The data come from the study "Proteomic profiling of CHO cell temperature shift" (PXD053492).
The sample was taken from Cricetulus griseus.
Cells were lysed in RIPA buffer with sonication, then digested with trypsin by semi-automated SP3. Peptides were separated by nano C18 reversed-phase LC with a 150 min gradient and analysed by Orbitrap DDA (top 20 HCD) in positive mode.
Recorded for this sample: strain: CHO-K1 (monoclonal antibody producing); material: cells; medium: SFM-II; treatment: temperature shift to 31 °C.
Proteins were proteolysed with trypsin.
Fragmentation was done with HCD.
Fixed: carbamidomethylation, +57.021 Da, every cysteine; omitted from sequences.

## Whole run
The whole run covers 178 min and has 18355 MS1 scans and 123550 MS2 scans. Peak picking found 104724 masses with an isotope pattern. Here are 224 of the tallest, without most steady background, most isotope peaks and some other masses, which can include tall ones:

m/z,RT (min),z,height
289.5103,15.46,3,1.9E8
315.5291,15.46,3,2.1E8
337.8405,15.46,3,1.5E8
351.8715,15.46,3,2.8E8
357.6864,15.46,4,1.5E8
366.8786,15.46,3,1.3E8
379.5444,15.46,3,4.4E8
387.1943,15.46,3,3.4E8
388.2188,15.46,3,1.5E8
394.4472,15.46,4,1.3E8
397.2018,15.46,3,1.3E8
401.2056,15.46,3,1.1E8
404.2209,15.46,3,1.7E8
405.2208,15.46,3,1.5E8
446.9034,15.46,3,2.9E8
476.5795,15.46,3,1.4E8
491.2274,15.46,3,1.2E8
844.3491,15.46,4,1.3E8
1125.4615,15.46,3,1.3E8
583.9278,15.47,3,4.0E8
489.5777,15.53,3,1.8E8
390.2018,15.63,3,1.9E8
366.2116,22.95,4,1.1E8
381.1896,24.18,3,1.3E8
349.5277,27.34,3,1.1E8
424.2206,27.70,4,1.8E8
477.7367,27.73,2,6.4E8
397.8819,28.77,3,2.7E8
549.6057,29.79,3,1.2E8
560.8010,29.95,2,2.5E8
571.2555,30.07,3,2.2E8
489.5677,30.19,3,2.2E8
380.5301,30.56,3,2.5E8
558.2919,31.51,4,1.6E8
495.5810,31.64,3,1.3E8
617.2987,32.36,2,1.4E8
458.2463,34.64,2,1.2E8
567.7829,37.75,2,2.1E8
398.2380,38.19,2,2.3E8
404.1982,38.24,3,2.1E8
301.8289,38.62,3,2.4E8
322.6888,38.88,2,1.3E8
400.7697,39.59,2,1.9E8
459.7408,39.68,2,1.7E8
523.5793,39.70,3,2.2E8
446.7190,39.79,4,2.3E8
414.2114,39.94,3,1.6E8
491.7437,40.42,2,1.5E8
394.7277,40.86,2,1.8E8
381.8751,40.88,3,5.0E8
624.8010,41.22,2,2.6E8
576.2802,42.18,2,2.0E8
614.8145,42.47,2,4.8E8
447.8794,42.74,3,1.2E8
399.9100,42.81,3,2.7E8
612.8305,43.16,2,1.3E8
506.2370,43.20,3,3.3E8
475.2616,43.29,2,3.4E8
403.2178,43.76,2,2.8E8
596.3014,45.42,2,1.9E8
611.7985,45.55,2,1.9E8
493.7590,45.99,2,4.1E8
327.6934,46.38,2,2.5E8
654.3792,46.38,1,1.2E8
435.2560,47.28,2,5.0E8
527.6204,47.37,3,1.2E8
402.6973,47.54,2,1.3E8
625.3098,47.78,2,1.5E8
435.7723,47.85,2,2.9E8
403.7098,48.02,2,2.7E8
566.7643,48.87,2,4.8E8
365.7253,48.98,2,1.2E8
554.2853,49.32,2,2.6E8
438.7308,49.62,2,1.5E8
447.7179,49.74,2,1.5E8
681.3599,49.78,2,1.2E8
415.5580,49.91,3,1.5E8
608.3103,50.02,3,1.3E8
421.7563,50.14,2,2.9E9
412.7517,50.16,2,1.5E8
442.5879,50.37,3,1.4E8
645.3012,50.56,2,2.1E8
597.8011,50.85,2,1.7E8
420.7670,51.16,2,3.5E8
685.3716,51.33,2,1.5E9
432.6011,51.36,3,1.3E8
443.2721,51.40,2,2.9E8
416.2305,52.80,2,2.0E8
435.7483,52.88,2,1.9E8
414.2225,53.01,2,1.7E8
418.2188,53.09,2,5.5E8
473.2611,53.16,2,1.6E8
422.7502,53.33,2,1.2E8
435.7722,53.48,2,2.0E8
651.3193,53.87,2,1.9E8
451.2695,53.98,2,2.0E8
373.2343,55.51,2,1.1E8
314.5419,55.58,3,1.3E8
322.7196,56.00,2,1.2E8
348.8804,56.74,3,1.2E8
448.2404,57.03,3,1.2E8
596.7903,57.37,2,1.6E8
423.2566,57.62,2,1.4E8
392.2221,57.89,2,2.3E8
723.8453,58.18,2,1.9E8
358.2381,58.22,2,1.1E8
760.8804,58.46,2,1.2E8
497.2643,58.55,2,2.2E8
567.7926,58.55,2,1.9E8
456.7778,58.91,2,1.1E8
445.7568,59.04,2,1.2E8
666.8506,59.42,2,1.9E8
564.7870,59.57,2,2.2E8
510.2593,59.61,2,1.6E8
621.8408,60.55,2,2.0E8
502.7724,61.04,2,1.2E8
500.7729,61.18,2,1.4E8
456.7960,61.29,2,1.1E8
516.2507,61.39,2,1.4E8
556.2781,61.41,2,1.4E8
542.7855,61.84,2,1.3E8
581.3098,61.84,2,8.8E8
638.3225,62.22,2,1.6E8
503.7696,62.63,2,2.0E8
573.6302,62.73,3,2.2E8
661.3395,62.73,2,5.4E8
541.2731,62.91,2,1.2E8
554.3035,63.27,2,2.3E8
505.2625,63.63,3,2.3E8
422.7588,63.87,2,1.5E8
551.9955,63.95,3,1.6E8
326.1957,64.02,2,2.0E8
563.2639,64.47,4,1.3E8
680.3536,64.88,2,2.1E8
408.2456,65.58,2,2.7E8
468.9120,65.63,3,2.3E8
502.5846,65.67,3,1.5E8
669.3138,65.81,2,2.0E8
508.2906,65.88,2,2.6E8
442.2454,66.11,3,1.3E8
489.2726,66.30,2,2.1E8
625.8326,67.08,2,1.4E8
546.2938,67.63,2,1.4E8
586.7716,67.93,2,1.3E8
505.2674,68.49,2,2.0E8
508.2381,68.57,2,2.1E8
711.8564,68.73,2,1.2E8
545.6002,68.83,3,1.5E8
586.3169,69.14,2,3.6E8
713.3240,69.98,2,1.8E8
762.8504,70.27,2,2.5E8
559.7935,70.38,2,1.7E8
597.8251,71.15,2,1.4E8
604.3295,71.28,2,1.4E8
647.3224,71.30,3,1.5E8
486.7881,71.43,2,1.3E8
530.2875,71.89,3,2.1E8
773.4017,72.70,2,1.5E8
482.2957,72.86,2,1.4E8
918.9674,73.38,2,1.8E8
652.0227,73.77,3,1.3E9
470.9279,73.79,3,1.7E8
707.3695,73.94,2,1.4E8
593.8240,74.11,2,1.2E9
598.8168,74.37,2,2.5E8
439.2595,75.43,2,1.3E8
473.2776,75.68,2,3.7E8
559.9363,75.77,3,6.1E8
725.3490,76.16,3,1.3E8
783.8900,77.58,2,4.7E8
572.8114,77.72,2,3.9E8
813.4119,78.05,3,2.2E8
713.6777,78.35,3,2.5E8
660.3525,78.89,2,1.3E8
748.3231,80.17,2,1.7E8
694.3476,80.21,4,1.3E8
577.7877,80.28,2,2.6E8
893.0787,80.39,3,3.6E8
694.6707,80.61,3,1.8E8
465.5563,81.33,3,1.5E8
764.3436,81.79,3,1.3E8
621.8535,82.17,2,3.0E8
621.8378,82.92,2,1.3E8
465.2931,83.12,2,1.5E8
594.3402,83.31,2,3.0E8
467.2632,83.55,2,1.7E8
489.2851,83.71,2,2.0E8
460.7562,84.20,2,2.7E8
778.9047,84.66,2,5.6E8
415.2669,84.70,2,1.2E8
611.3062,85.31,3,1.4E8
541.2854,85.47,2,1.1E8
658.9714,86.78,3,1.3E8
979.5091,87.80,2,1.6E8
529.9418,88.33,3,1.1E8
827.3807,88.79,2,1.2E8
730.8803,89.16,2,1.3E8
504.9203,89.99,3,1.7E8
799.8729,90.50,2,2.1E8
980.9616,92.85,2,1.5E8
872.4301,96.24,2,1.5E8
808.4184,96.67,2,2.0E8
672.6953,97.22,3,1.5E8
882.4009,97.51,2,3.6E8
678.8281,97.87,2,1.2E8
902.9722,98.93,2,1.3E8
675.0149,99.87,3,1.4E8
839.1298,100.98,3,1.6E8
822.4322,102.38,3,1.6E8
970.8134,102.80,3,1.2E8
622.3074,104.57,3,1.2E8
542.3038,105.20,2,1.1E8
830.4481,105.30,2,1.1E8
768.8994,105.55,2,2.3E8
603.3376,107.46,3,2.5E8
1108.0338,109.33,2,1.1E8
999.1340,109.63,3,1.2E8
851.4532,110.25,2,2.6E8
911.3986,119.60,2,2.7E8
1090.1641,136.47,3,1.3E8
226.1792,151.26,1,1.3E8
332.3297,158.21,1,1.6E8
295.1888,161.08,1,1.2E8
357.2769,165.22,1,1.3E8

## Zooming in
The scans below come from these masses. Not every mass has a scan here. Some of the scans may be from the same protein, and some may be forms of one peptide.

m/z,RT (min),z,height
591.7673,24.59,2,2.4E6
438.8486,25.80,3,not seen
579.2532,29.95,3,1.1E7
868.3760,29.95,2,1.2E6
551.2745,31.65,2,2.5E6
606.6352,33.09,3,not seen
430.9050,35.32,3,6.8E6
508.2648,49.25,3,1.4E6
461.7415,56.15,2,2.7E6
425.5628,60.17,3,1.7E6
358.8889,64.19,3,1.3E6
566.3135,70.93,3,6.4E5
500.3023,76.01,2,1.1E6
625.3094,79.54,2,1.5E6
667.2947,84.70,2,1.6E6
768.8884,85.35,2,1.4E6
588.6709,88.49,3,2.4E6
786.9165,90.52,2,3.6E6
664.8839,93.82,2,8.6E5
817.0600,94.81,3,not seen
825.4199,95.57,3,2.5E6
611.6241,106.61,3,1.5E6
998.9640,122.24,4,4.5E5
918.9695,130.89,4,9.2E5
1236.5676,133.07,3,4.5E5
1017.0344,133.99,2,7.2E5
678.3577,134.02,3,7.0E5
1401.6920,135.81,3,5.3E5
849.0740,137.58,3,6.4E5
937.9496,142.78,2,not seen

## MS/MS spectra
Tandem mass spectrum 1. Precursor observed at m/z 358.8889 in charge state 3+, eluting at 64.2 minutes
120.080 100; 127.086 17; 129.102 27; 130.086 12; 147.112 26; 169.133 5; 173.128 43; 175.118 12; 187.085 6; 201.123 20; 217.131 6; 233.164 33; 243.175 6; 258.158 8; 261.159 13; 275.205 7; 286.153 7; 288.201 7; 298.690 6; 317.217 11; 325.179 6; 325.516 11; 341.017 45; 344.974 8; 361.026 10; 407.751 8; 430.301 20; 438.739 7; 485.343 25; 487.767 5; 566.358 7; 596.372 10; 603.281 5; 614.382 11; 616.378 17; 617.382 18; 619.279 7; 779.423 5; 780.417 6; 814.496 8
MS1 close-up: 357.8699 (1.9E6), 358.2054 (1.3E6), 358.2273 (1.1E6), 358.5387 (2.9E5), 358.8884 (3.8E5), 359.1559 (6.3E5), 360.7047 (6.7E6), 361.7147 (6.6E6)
Leading candidate: FLSLEPLKK
Chance of being right: 99%
Peaks accounted for: 147.112 y1; 275.205 y2; 485.343 y4; 243.175 y4^2; 614.382 y5; 814.496 y7; 407.751 y7^2; 261.159 b2; 129.102 y1-H2O; 130.086 y1-NH3; 596.372 y5-H2O; 298.690 y5-H2O^2; 233.164 a2; 173.128 int. LS-CO; 201.123 int. LS; 120.080 immonium F

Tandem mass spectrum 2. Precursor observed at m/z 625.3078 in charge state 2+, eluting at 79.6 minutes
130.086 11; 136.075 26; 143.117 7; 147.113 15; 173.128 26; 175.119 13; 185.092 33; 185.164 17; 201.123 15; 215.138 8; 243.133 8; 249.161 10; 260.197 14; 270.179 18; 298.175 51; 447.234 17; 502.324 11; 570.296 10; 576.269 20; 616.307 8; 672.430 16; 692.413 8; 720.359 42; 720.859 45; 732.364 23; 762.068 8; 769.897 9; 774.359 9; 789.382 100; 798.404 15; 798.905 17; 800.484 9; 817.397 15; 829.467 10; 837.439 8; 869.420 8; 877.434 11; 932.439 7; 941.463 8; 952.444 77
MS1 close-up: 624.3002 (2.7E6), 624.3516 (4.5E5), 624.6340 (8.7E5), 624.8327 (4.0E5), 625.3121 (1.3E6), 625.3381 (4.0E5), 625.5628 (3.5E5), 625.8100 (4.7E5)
Leading candidate: [Acetyl]-AALYGGVEGGGTR
Chance of being right: 99%
Peaks accounted for: 175.119 y1; 447.234 y5; 576.269 y6; 732.364 y8; 789.382 y9; 952.444 y10; 185.092 b2; 298.175 b3; 270.179 a3; 616.307 parent-H2O^2; 136.075 immonium Y

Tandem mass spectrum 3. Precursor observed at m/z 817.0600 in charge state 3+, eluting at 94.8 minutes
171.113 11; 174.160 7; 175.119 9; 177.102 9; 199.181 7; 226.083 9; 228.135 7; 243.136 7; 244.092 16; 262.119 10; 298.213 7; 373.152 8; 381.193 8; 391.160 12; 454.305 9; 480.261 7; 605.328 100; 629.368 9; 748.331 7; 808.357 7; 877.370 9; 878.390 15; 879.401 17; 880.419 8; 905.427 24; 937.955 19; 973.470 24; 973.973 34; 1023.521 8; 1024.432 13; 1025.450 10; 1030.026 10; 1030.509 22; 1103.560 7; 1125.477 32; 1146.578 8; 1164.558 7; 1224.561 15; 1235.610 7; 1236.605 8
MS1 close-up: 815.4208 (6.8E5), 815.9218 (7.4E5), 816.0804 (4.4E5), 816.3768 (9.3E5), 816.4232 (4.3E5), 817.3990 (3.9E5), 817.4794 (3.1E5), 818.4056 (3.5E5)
Leading candidate: ENFLAGRPPEMGQGDADVAAYLK
Chance of being right: 60%
Next best: another sequence or form [40%]
Peaks accounted for: 937.955 y18^2; 973.470 y19^2; 1030.026 y20^2; 1103.560 y21^2; 244.092 b2; 391.160 b3; 226.083 b2-H2O; 373.152 b3-H2O; 1224.561 b11-H2O; 973.973 y19^2+i

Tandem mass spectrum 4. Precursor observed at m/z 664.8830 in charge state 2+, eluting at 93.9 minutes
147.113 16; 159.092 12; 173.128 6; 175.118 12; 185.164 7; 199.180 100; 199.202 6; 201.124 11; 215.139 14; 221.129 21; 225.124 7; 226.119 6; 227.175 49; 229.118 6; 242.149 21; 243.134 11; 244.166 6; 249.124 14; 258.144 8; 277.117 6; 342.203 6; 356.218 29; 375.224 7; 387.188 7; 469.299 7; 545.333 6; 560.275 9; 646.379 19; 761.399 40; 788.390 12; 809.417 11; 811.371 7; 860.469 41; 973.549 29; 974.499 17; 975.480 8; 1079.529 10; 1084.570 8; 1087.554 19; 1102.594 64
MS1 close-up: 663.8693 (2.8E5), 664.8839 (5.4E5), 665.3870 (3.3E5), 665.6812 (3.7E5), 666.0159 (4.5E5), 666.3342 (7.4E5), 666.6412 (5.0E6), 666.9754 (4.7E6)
Leading candidate: LIELVDTGLVEK
Chance of being right: 99%
Peaks accounted for: 147.113 y1; 375.224 y3; 545.333 y5; 646.379 y6; 761.399 y7; 860.469 y8; 973.549 y9; 1102.594 y10; 227.175 b2; 356.218 b3; 469.299 b4; 258.144 y2-H2O; 1084.570 y10-H2O; 199.180 a2; 201.124 int. VE-CO; 215.139 int. IE-CO; 225.124 int. IE-H2O; 229.118 int. VE; 243.134 int. IE; 342.203 int. ELV; 387.188 int. DTGL

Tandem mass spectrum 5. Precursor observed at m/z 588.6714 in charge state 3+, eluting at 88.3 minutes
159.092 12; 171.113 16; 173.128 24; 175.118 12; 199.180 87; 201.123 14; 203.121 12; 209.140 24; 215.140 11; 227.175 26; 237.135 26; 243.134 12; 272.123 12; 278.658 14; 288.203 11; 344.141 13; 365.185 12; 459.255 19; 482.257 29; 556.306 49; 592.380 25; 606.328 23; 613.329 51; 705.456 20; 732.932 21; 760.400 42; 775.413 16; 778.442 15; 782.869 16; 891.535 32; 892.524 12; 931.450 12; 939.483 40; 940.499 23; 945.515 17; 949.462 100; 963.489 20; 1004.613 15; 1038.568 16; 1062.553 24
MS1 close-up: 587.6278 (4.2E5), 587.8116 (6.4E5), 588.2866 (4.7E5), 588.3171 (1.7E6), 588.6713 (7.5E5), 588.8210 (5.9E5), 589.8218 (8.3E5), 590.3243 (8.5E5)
Leading candidate: GIEPPKGVLLFGPPGTGK
Chance of being right: 90%
Peaks accounted for: 459.255 y5; 556.306 y6; 278.658 y6^2; 613.329 y7; 760.400 y8; 732.932 y15^2; 171.113 b2; 778.442 b8; 891.535 b9; 1004.613 b10; 592.380 int. PPKGVL

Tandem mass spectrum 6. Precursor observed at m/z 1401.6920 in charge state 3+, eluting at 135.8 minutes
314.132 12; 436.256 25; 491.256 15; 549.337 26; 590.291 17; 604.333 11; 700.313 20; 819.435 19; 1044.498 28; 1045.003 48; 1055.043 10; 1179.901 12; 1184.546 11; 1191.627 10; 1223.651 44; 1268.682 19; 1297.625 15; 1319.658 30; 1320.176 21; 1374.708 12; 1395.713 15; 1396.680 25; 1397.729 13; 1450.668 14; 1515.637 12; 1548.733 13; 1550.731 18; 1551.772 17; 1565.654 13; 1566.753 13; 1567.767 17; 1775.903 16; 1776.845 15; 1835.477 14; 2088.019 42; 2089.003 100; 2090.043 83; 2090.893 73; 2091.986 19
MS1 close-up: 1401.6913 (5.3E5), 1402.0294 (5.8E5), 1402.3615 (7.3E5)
Leading candidate: no reliable match

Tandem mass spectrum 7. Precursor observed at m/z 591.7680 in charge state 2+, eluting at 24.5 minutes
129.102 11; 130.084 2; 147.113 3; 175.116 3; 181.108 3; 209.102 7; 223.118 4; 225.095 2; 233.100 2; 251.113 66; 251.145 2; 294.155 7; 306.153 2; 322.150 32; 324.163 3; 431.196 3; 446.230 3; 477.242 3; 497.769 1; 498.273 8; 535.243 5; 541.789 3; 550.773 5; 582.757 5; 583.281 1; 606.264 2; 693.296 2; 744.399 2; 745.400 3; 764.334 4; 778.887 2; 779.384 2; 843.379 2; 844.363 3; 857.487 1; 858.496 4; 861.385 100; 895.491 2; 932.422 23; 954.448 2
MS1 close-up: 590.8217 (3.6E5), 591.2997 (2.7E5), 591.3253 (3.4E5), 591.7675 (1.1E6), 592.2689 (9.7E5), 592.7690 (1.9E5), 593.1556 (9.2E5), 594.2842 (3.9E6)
Leading candidate: [Acetyl]-AHAPASCPSSR
Chance of being right: 99%
Peaks accounted for: 175.116 y1; 446.230 y4; 606.264 y5; 693.296 y6; 764.334 y7; 861.385 y8; 431.196 y8^2; 932.422 y9; 535.243 y10^2; 251.113 b2; 322.150 b3; 843.379 y8-H2O; 844.363 y8-NH3; 233.100 b2-H2O; 223.118 a2; 294.155 a3; 582.757 parent-H2O^2; 181.108 int. HA-CO; 209.102 int. HA; 306.153 int. HAP

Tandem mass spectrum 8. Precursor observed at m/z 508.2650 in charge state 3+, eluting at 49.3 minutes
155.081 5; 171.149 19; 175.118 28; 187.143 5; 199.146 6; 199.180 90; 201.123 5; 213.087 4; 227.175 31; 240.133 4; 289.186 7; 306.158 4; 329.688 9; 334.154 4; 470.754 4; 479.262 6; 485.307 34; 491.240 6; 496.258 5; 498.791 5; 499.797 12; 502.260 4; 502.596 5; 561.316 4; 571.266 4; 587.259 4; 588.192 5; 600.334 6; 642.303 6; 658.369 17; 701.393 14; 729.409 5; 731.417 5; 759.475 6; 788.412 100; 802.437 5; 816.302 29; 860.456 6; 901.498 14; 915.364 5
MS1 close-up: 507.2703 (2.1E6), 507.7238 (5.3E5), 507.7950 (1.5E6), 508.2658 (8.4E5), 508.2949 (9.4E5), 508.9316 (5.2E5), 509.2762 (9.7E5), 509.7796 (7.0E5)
Leading candidate: QEAVHTQAPCLLR
Chance of being right: 90%
Peaks accounted for: 175.118 y1; 561.316 y4; 658.369 y5; 329.688 y5^2; 729.409 y6; 470.754 y8-H2O^2; 502.260 parent-H2O^3; 502.596 parent-H2O^3+i
Probably mixed in: LLSTDPVAAK (2+), giving 227.175 b2; 289.186 y3; 485.307 y5; 600.334 y6; 788.412 y8; 901.498 y9

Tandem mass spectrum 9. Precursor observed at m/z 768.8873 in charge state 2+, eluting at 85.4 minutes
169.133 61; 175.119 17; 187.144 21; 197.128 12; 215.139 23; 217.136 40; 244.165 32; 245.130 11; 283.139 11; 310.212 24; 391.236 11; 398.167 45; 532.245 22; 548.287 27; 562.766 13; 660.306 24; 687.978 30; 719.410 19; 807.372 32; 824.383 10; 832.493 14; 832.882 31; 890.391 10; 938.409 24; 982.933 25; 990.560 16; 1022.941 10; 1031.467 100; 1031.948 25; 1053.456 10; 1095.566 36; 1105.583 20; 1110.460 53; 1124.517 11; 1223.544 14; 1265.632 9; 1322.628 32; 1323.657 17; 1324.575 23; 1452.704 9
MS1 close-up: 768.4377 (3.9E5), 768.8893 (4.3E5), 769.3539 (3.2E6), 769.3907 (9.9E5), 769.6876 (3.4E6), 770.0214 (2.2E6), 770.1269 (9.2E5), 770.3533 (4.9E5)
Leading candidate: ITGCDSAINLTFPK
Chance of being right: 99%
Peaks accounted for: 244.165 y2; 391.236 y3; 719.410 y6; 832.493 y7; 990.560 y9; 1105.583 y10; 1265.632 y11; 1322.628 y12; 215.139 b2; 197.128 b2-H2O; 187.144 a2
Probably mixed in: LMPGQDPDKTIGDMFQNQDR (3+), giving 175.119 y1; 245.130 b2; 532.245 y4; 660.306 y5; 807.372 y6; 938.409 y7; 1110.460 y9; 1223.544 y10

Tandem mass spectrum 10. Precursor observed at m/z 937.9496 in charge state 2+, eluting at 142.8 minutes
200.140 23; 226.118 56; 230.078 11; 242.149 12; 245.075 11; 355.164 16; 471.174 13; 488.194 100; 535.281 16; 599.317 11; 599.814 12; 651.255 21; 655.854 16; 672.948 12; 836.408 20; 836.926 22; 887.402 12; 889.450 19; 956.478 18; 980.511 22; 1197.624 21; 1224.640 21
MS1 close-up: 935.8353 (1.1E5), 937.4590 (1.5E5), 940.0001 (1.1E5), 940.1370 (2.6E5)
Leading candidate: ALGPQDVLWMLYPQED
Chance of being right: 90%
Peaks accounted for: 488.194 y4; 651.255 y5; 242.149 b3; 980.511 b9; 1224.640 b11; 245.075 y2-H2O; 471.174 y4-NH3; 226.118 int. PQ

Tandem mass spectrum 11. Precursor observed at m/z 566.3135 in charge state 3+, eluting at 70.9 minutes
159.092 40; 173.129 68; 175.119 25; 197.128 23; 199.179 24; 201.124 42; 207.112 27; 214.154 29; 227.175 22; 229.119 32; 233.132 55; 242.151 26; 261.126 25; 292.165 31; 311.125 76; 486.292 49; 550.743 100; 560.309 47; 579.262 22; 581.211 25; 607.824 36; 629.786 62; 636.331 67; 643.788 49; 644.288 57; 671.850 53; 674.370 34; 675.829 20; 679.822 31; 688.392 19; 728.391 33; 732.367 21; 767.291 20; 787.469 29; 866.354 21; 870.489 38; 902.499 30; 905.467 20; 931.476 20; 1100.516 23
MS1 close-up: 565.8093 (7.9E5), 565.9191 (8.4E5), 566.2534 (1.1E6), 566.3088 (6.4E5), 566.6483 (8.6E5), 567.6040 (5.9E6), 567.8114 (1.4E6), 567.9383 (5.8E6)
Leading candidate: QLLAGPNTDLEELRK
Chance of being right: 99%
Peaks accounted for: 674.370 y5; 787.469 y6; 902.499 y7; 607.824 y10^2; 636.331 y11^2; 671.850 y12^2; 728.391 y13^2; 242.151 b2; 214.154 a2; 560.309 parent-H2O^3

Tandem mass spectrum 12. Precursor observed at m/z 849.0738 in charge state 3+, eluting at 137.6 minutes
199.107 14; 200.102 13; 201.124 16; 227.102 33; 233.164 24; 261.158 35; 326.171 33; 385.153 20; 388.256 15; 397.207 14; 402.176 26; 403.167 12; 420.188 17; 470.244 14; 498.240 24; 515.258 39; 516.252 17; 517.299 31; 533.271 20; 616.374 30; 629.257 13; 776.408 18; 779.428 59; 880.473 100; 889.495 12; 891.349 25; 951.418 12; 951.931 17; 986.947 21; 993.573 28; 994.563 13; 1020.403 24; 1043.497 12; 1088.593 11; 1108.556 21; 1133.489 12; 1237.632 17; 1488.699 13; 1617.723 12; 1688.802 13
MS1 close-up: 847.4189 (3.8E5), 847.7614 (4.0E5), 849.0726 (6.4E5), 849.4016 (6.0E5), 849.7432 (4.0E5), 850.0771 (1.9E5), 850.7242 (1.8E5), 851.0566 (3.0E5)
Leading candidate: LFAQLAGDDMEVSATELMNILNK, carrying a sodium ion in place of a proton (+21.982 Da) at an undetermined site
Chance of being right: 40%
Next best: another sequence or form [60%]
Peaks accounted for: 951.418 y17^2; 986.947 y18^2; 1043.497 y19^2; 261.158 b2; 233.164 a2

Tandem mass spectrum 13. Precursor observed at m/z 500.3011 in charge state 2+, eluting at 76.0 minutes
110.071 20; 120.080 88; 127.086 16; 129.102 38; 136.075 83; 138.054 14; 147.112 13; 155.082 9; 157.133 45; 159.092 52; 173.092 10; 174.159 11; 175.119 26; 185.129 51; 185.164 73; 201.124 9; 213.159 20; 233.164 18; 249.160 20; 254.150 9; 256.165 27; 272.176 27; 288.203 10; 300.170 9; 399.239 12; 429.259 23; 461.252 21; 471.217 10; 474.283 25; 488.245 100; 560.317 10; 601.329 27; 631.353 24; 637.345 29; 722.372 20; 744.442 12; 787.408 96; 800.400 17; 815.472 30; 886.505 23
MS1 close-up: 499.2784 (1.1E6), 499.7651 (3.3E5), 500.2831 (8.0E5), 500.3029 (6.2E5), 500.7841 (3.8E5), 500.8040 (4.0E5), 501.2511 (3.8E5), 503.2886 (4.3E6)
Leading candidate: LAALAVWQK
Chance of being right: 99%
Peaks accounted for: 147.112 y1; 461.252 y3; 560.317 y4; 631.353 y5; 744.442 y6; 815.472 y7; 886.505 y8; 185.129 b2; 256.165 b3; 129.102 y1-H2O; 157.133 a2; 159.092 immonium W
Probably mixed in: LVWIPSER (2+), giving 175.119 y1; 213.159 b2; 399.239 b3; 488.245 y4; 601.329 y5; 787.408 y6

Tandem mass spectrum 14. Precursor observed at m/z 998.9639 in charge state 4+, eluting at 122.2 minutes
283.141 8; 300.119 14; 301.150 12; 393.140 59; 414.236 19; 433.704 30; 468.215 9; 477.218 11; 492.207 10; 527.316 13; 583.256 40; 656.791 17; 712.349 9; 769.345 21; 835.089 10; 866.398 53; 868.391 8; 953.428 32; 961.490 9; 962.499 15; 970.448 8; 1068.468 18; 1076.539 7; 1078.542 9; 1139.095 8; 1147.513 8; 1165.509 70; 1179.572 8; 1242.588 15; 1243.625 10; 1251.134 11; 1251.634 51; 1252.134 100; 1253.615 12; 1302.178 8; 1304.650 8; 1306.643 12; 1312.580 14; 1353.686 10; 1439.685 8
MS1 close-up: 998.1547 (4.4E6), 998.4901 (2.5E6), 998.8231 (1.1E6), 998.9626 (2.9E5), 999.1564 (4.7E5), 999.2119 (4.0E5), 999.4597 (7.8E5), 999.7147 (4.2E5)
Leading candidate: ATQLLQEAEEEFWQNQHPQPYIFPDSPGGTSYER
Chance of being right: 90%
Peaks accounted for: 769.345 y7; 866.398 y8; 433.704 y8^2; 953.428 y9; 477.218 y9^2; 1068.468 y10; 1165.509 y11; 583.256 y11^2; 1312.580 y12; 656.791 y12^2; 301.150 b3; 414.236 b4; 527.316 b5; 1242.588 b11; 468.215 y9-H2O^2; 1147.513 y11-H2O; 283.141 b3-H2O; 300.119 int. PDS

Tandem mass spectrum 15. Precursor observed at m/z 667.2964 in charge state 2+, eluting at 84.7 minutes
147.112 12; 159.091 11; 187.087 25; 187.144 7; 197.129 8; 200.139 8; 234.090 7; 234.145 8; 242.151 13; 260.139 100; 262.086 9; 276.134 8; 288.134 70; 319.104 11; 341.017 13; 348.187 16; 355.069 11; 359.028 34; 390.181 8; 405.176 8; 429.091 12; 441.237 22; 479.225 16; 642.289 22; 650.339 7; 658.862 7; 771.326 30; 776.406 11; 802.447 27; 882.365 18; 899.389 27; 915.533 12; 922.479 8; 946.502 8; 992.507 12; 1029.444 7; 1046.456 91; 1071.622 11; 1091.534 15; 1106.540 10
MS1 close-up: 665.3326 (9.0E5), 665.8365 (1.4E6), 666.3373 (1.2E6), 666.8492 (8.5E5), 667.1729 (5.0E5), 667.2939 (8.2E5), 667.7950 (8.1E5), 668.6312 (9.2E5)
Leading candidate: TWFQEYMNSK
Chance of being right: 99%
Peaks accounted for: 147.112 y1; 234.145 y2; 348.187 y3; 479.225 y4; 642.289 y5; 771.326 y6; 899.389 y7; 1046.456 y8; 288.134 b2; 882.365 y7-NH3; 260.139 a2; 276.134 int. FQ; 405.176 int. FQE; 159.091 immonium W

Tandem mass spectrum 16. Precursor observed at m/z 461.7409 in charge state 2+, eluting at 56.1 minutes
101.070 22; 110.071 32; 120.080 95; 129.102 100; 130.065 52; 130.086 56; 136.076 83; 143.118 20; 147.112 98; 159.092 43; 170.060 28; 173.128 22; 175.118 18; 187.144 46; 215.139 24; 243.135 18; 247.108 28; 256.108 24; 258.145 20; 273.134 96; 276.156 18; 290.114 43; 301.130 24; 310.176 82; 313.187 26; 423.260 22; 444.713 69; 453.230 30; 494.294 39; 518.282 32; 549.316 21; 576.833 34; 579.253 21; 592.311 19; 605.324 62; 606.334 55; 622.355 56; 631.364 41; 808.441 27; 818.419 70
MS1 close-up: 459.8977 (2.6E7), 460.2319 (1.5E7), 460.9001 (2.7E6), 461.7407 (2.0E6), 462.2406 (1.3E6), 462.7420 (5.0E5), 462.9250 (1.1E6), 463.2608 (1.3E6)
Leading candidate: NWQAIYK
Chance of being right: 99%
Peaks accounted for: 147.112 y1; 310.176 y2; 423.260 y3; 494.294 y4; 622.355 y5; 808.441 y6; 301.130 b2; 129.102 y1-H2O; 130.086 y1-NH3; 605.324 y5-NH3; 273.134 a2; 453.230 parent-NH3^2; 313.187 int. QAI; 101.070 immonium Q; 136.076 immonium Y; 159.092 immonium W

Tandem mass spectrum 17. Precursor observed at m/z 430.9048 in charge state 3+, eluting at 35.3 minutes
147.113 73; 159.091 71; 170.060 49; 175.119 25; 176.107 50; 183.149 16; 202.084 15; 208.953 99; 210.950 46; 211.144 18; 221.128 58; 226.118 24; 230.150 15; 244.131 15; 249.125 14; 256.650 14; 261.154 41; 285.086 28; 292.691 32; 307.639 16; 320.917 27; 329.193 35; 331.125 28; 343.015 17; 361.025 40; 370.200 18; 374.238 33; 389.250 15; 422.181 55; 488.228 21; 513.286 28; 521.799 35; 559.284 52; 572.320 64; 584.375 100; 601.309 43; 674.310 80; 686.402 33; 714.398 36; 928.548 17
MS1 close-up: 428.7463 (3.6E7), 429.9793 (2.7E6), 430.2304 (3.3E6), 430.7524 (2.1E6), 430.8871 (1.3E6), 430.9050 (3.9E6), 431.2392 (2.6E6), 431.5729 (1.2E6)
Leading candidate: FTNDTKPIINK
Chance of being right: 99%
Peaks accounted for: 147.113 y1; 261.154 y2; 374.238 y3; 584.375 y5; 292.691 y5^2; 928.548 y8; 521.799 y9^2; 572.320 y10^2; 249.125 b2; 244.131 y2-NH3; 513.286 y9-NH3^2; 221.128 a2; 331.125 int. TND

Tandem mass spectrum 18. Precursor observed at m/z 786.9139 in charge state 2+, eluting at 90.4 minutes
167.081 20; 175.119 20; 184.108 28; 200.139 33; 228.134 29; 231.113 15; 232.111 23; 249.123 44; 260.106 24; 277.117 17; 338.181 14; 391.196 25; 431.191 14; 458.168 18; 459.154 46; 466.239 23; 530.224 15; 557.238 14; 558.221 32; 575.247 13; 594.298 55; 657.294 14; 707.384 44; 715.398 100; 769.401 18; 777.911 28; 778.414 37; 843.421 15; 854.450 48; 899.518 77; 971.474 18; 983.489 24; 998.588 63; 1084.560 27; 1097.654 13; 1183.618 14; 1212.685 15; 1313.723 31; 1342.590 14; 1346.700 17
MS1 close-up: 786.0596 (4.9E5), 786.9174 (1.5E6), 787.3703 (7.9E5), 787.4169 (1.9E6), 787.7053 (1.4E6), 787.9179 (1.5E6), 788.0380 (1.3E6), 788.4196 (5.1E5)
Leading candidate: QMTDVVLAPATDALK
Chance of being right: 90%
Peaks accounted for: 715.398 y7; 899.518 y9; 998.588 y10; 1097.654 y11; 1212.685 y12; 1313.723 y13; 260.106 b2; 575.247 b5; 458.168 b4-H2O; 459.154 b4-NH3; 557.238 b5-H2O; 558.221 b5-NH3; 657.294 b6-NH3; 232.111 a2; 777.911 parent-H2O^2; 778.414 parent-H2O^2+i
Probably mixed in: EFATVDKNLDDEEFLQQYR (3+), giving 175.119 y1; 277.117 b2; 338.181 y2; 466.239 y3; 594.298 y4; 707.384 y5; 854.450 y6; 983.489 y7; 1342.590 y10

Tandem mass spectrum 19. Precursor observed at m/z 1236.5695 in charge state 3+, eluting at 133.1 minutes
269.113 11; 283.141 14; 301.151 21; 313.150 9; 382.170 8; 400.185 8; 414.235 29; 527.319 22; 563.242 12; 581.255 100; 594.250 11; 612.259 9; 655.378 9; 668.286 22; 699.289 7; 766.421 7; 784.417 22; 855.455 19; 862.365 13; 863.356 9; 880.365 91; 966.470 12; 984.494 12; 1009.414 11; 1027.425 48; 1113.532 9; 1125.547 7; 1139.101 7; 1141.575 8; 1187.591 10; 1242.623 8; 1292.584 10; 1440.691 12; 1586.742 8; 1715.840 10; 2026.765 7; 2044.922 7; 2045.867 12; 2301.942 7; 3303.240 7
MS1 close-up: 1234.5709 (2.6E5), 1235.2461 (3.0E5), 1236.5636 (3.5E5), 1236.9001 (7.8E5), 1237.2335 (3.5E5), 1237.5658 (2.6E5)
Against scan 14, the neutral mass is about 285.14 Da lighter. Shared peaks include that scan's b3, b4 and b5. Shifted by that mass: that scan's y8 to 581.255 (y6 here), y9 to 668.286 (y7 here), y11 to 880.365 (y9 here), y12 to 1027.425 (y10 here).
Leading candidate: ATQLLQEAEEEFWQNQHPQPYIFPDSPGGTSY
Chance of being right: 90%
Peaks accounted for: 269.113 y2; 581.255 y6; 668.286 y7; 880.365 y9; 1027.425 y10; 301.151 b3; 414.235 b4; 527.319 b5; 655.378 b6; 784.417 b7; 855.455 b8; 984.494 b9; 1113.532 b10; 563.242 y6-H2O; 862.365 y9-H2O; 1009.414 y10-H2O; 283.141 b3-H2O; 313.150 int. PGGT; 400.185 int. PGGTS

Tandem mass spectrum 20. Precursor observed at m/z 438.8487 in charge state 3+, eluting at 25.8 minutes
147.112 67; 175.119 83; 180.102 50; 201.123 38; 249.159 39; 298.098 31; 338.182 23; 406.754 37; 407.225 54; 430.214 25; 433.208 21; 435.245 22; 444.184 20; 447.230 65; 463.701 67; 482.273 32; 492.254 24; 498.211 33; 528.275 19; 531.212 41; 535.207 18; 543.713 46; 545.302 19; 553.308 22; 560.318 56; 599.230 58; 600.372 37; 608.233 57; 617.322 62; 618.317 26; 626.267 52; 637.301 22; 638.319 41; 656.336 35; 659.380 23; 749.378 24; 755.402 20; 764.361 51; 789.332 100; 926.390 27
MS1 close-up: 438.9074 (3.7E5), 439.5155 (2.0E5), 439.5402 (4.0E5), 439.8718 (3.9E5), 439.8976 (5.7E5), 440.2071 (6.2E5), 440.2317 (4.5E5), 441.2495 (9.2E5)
Leading candidate: VECHYQCYR
Chance of being right: 99%
Peaks accounted for: 175.119 y1; 338.182 y2; 498.211 y3; 626.267 y4; 789.332 y5; 926.390 y6; 463.701 y6^2; 543.713 y7^2; 608.233 y8^2; 535.207 y7-NH3^2; 599.230 y8-H2O^2; 201.123 a2
Probably mixed in: KAAQEQVLNASR (3+), giving 447.230 y4; 528.275 b5; 656.336 b6; 659.380 y6; 755.402 b7

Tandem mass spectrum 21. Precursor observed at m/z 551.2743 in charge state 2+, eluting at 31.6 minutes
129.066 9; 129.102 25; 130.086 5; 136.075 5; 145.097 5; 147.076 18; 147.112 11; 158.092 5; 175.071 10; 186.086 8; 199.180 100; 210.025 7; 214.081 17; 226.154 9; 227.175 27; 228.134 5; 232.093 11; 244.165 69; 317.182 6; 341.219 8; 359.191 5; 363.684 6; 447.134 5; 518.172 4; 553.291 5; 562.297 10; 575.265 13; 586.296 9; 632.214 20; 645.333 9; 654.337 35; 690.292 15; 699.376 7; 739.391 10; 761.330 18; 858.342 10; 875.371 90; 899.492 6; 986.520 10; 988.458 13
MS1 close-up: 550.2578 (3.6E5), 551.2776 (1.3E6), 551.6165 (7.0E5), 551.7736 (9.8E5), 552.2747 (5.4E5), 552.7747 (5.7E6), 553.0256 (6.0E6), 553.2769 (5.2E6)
Leading candidate: IINADSEDPK
Chance of being right: 99%
Peaks accounted for: 147.112 y1; 244.165 y2; 359.191 y3; 575.265 y5; 690.292 y6; 761.330 y7; 875.371 y8; 988.458 y9; 227.175 b2; 341.219 b3; 129.102 y1-H2O; 130.086 y1-NH3; 226.154 y2-H2O; 858.342 y8-NH3; 199.180 a2; 158.092 int. NA-CO; 186.086 int. NA; 228.134 int. IN; 447.134 int. DSED
Probably mixed in: SSGLPSHSSIISQHSK (3+), giving 175.071 b2; 232.093 b3; 586.296 y5; 699.376 y6; 899.492 y8; 986.520 y9

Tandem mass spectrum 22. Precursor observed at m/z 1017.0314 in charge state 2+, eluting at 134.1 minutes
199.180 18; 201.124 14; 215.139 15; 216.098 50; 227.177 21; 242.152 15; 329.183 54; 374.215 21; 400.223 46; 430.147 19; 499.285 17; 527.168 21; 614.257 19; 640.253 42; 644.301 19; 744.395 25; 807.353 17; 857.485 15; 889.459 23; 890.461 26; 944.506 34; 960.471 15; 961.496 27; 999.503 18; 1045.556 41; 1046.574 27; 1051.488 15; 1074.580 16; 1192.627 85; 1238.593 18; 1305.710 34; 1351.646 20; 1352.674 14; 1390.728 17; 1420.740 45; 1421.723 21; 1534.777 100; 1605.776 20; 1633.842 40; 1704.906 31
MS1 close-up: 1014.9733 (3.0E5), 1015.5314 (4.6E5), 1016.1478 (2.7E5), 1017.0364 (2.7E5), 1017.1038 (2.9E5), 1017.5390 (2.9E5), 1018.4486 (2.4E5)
Leading candidate: SQLAVNDIFTSLQEIAGAR
Chance of being right: 99%
Peaks accounted for: 374.215 y4; 744.395 y7; 857.485 y8; 944.506 y9; 1045.556 y10; 1192.627 y11; 1305.710 y12; 1420.740 y13; 1534.777 y14; 1633.842 y15; 1704.906 y16; 216.098 b2; 329.183 b3; 400.223 b4; 499.285 b5; 201.124 int. SL

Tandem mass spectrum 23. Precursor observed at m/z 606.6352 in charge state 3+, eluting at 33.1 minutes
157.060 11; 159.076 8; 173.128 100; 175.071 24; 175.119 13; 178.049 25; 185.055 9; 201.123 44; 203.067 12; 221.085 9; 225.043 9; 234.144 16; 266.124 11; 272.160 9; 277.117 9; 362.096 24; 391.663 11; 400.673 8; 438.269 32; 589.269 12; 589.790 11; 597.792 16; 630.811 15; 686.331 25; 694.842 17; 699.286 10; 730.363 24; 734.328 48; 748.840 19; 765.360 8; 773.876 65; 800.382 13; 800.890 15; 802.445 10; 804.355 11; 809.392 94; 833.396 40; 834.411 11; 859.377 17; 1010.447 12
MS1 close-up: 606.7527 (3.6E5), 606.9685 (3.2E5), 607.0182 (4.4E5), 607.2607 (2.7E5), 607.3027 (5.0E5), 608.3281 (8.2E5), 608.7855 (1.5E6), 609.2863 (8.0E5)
Leading candidate: SLASAQSDQQKEQLER
Chance of being right: 90%
Peaks accounted for: 175.119 y1; 802.445 y6; 630.811 y10^2; 694.842 y11^2; 730.363 y12^2; 773.876 y13^2; 809.392 y14^2; 201.123 b2; 272.160 b3; 686.331 y11-NH3^2; 765.360 y13-NH3^2; 800.382 y14-H2O^2; 800.890 y14-NH3^2; 173.128 a2; 159.076 int. AS; 175.071 int. SD-CO; 185.055 int. SD-H2O; 203.067 int. SD

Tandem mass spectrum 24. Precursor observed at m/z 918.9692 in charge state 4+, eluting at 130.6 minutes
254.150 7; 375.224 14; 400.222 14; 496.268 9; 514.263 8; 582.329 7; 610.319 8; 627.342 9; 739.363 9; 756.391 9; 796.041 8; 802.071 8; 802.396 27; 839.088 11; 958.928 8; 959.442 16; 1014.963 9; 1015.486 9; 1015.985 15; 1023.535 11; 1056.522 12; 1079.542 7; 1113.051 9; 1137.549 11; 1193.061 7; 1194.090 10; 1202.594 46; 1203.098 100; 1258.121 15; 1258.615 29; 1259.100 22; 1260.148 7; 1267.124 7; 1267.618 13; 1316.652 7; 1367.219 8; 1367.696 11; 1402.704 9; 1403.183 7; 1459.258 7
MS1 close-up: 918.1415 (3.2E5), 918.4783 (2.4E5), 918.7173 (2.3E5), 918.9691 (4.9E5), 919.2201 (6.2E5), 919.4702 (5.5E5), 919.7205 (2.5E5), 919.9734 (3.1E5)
Leading candidate: LNATNIELATVQPGQN[Deamidated]FHMFTKEELEEVIKDI
Chance of being right: 35%
Next best: LNATNIELATVQPGQ[Deamidated]NFHMFTKEELEEVIKDI [15%]; LNATNIELATVQ[Deamidated]PGQNFHMFTKEELEEVIKDI [15%]; LNATNIELATVQPGQNFHMFTKEELEEVIKDI via the M+1 peak [15%]; another sequence or form [20%]
Fragments explained for the first candidate: 375.224 y3; 1203.098 y20^2; 802.396 y20^3; 1267.124 y21^2; 1316.652 y22^2; 1402.704 y24^2; 1459.258 y25^2; 400.222 b4; 514.263 b5; 627.342 b6; 756.391 b7; 1194.090 y20-H2O^2; 1258.121 y21-H2O^2; 1258.615 y21-NH3^2; 610.319 b6-NH3; 739.363 b7-NH3; 1023.535 b10-H2O; 1267.618 y21^2+i

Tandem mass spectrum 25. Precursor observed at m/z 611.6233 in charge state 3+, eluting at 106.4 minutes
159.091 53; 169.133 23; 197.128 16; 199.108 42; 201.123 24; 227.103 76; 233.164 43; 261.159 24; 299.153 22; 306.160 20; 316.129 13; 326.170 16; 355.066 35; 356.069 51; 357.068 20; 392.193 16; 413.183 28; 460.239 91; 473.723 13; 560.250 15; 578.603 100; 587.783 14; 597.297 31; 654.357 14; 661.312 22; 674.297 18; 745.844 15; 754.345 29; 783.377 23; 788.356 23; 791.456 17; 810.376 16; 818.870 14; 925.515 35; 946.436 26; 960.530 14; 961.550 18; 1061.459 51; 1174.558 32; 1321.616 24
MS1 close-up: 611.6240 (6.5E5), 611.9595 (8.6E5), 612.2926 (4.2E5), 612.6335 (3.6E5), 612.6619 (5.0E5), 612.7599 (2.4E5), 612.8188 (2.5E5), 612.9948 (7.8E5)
Leading candidate: VPEWFLDYWHPSEK
Chance of being right: 99%
Peaks accounted for: 460.239 y4; 597.297 y5; 299.153 y5^2; 783.377 y6; 392.193 y6^2; 946.436 y7; 473.723 y7^2; 1061.459 y8; 1174.558 y9; 587.783 y9^2; 1321.616 y10; 661.312 y10^2; 754.345 y11^2; 818.870 y12^2; 578.603 y13^3; 197.128 b2; 326.170 b3; 745.844 y11-NH3^2; 169.133 a2; 199.108 int. PE-CO; 227.103 int. PE; 233.164 int. FL-CO; 261.159 int. FL; 316.129 int. EW; 413.183 int. PEW; 560.250 int. PEWF; 788.356 int. PEWFLD; 159.091 immonium W

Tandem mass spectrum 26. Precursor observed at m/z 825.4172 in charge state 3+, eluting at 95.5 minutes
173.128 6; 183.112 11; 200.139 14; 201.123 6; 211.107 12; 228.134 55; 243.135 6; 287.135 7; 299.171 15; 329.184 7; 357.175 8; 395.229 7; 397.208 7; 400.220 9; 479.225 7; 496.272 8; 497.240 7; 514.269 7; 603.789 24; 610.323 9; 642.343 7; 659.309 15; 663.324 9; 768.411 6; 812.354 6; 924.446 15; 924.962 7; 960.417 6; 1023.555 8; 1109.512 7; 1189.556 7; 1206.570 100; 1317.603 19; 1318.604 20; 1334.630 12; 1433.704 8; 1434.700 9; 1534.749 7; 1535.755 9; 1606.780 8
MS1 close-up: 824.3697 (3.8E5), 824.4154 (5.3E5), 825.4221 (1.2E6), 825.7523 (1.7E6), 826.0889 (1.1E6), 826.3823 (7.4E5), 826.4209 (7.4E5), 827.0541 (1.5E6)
Leading candidate: LNATNIELATVQPGQNFHMFTK
Chance of being right: 99%
Peaks accounted for: 395.229 y3; 663.324 y5; 924.446 y7; 1109.512 y9; 1206.570 y10; 603.789 y10^2; 1334.630 y11; 1433.704 y12; 1534.749 y13; 228.134 b2; 299.171 b3; 400.220 b4; 1189.556 y10-NH3; 1317.603 y11-NH3; 659.309 y11-NH3^2; 211.107 b2-NH3; 497.240 b5-NH3; 610.323 b6-NH3; 1023.555 b10-H2O; 200.139 a2; 173.128 int. TV-CO; 183.112 int. TV-H2O; 201.123 int. TV; 243.135 int. IE; 287.135 int. NAT; 329.184 int. TNI; 357.175 int. NIE; 1318.604 y11-NH3+i; 1434.700 y12+i; 1535.755 y13+i

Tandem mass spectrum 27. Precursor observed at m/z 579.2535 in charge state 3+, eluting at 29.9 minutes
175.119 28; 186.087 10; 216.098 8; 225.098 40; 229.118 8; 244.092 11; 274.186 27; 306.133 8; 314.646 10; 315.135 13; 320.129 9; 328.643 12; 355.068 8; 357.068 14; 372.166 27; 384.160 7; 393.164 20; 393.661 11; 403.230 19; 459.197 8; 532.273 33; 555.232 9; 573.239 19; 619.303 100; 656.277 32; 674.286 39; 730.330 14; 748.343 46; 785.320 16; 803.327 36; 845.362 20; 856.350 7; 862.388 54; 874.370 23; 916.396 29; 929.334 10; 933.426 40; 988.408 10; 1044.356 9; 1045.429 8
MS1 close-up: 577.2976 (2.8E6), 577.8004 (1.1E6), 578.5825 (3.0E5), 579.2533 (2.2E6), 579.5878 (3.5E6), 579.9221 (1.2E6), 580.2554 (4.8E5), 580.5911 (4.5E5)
Leading candidate: SHFSNTEANESEEVR
Chance of being right: 99%
Peaks accounted for: 175.119 y1; 274.186 y2; 403.230 y3; 532.273 y4; 619.303 y5; 748.343 y6; 862.388 y7; 933.426 y8; 225.098 b2; 372.166 b3; 459.197 b4; 573.239 b5; 674.286 b6; 803.327 b7; 874.370 b8; 988.408 b9; 730.330 y6-H2O; 845.362 y7-NH3; 916.396 y8-NH3; 1045.429 y9-NH3; 555.232 b5-H2O; 656.277 b6-H2O; 328.643 b6-H2O^2; 785.320 b7-H2O; 393.164 b7-H2O^2; 856.350 b8-H2O; 186.087 int. AN; 216.098 int. NT; 229.118 int. EV; 244.092 int. NE

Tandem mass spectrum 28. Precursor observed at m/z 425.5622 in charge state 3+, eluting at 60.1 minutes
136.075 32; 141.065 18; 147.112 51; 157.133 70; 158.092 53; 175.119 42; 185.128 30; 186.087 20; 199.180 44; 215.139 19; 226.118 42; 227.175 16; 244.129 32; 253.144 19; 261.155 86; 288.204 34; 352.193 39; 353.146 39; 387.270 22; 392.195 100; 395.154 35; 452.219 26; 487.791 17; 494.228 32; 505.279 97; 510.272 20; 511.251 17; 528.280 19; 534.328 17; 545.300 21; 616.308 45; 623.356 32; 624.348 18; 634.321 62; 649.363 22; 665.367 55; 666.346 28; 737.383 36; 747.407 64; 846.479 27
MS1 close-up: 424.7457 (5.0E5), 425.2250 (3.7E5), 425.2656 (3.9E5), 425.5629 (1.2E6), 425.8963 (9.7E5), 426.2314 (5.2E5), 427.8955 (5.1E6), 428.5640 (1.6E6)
Leading candidate: NADKVLELMNK
Chance of being right: 99%
Peaks accounted for: 147.112 y1; 261.155 y2; 392.195 y3; 505.279 y4; 253.144 y4^2; 634.321 y5; 747.407 y6; 846.479 y7; 487.791 y8^2; 545.300 y9^2; 186.087 b2; 528.280 b5; 244.129 y2-NH3; 616.308 y5-H2O; 511.251 b5-NH3; 623.356 b6-H2O; 158.092 a2

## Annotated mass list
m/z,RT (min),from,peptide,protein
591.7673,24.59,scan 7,[Acetyl]-AHAPASCPSSR,GMDS
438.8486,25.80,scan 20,VECHYQCYR,Cytochrome c oxidase assembly factor 7 (G3GW05)
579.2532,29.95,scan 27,SHFSNTEANESEEVR,"Calpain, small subunit 1 (A0A8C2MLT8)"
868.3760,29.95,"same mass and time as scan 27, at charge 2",SHFSNTEANESEEVR,"Calpain, small subunit 1 (A0A8C2MLT8)"
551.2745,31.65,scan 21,IINADSEDPK,Psmc2
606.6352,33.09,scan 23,SLASAQSDQQKEQLER,Gpn1
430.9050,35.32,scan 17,FTNDTKPIINK,Nup93
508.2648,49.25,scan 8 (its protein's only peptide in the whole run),QEAVHTQAPCLLR,Mtmr12 (rests on one peptide)
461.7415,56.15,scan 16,NWQAIYK,"Calpain, small subunit 1 (A0A8C2MLT8)"
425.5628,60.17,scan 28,NADKVLELMNK,Nup93
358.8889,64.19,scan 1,FLSLEPLKK,Ccnd1
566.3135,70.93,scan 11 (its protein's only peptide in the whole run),QLLAGPNTDLEELRK,Tbc1d22a (rests on one peptide)
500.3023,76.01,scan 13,LAALAVWQK,Nol8
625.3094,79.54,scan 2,[Acetyl]-AALYGGVEGGGTR,Nagk
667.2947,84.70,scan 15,TWFQEYMNSK,Nup93
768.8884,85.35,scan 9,ITGCDSAINLTFPK,Scfd2
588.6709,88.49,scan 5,GIEPPKGVLLFGPPGTGK,Psmc2
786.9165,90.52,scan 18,QMTDVVLAPATDALK,Nup93
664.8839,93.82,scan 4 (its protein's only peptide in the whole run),LIELVDTGLVEK,Mblac2 (rests on one peptide)
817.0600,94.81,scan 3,ENFLAGRPPEMGQGDADVAAYLK (uncertain),"Fcsk, if the peptide is right"
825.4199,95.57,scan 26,LNATNIELATVQPGQNFHMFTK,Psma5
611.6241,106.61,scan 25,VPEWFLDYWHPSEK,NADH dehydrogenase [ubiquinone] 1 beta subcomplex subunit 9 (A0A8C2L983)
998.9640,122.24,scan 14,ATQLLQEAEEEFWQNQHPQPYIFPDSPGGTSYER,NADH dehydrogenase [ubiquinone] 1 beta subcomplex subunit 9 (A0A8C2L983)
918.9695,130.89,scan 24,LNATNIELATVQPGQN[Deamidated]FHMFTKEELEEVIKDI (modification uncertain),Psma5
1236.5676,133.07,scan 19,ATQLLQEAEEEFWQNQHPQPYIFPDSPGGTSY,NADH dehydrogenase [ubiquinone] 1 beta subcomplex subunit 9 (A0A8C2L983)
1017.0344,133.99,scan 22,SQLAVNDIFTSLQEIAGAR,Scfd2
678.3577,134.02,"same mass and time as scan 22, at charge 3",SQLAVNDIFTSLQEIAGAR,Scfd2
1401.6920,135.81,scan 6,unlabelled,-
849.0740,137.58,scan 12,LFAQLAGDDMEVSATELMNILNK + a sodium ion in place of a proton (+21.982 Da) (site open) (only a guess),"Calpain, small subunit 1 (A0A8C2MLT8), if the peptide is right"
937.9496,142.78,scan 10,ALGPQDVLWMLYPQED,Fcsk

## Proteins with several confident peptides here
- Scans 5 and 21: 2 peptides of 26S proteasome regulatory subunit 7 (Psmc2, A0A8C2MQN7). These scans cover residues 101-110 and 205-222 of its 433 residues.
- Scans 9 and 22: 2 peptides of Sec1 family domain containing 2 (Scfd2, A0A8C2M026). These scans cover residues 519-551 of its 684 residues.
- Scans 14, 19 and 25: 3 peptides of NADH dehydrogenase [ubiquinone] 1 beta subcomplex subunit 9 (A0A8C2L983). These scans cover residues 67-100 and 106-119 of its 186 residues.
- Scans 15, 17, 18 and 28: 4 peptides of Nuclear pore complex protein Nup93 (Nup93, A0A8C2MRW7). These scans cover residues 229-243, 350-359, 601-611 and 634-644 of its 819 residues.
- Scans 16 and 27: 2 peptides of Calpain, small subunit 1 (A0A8C2MLT8). These scans cover residues 90-104 and 178-184 of its 273 residues. Scan 12 may belong here too.
- Scans 24 and 26: 2 peptides of Proteasome subunit alpha type (Psma5, A0A061IPM3). These scans cover residues 210-241 of its 241 residues.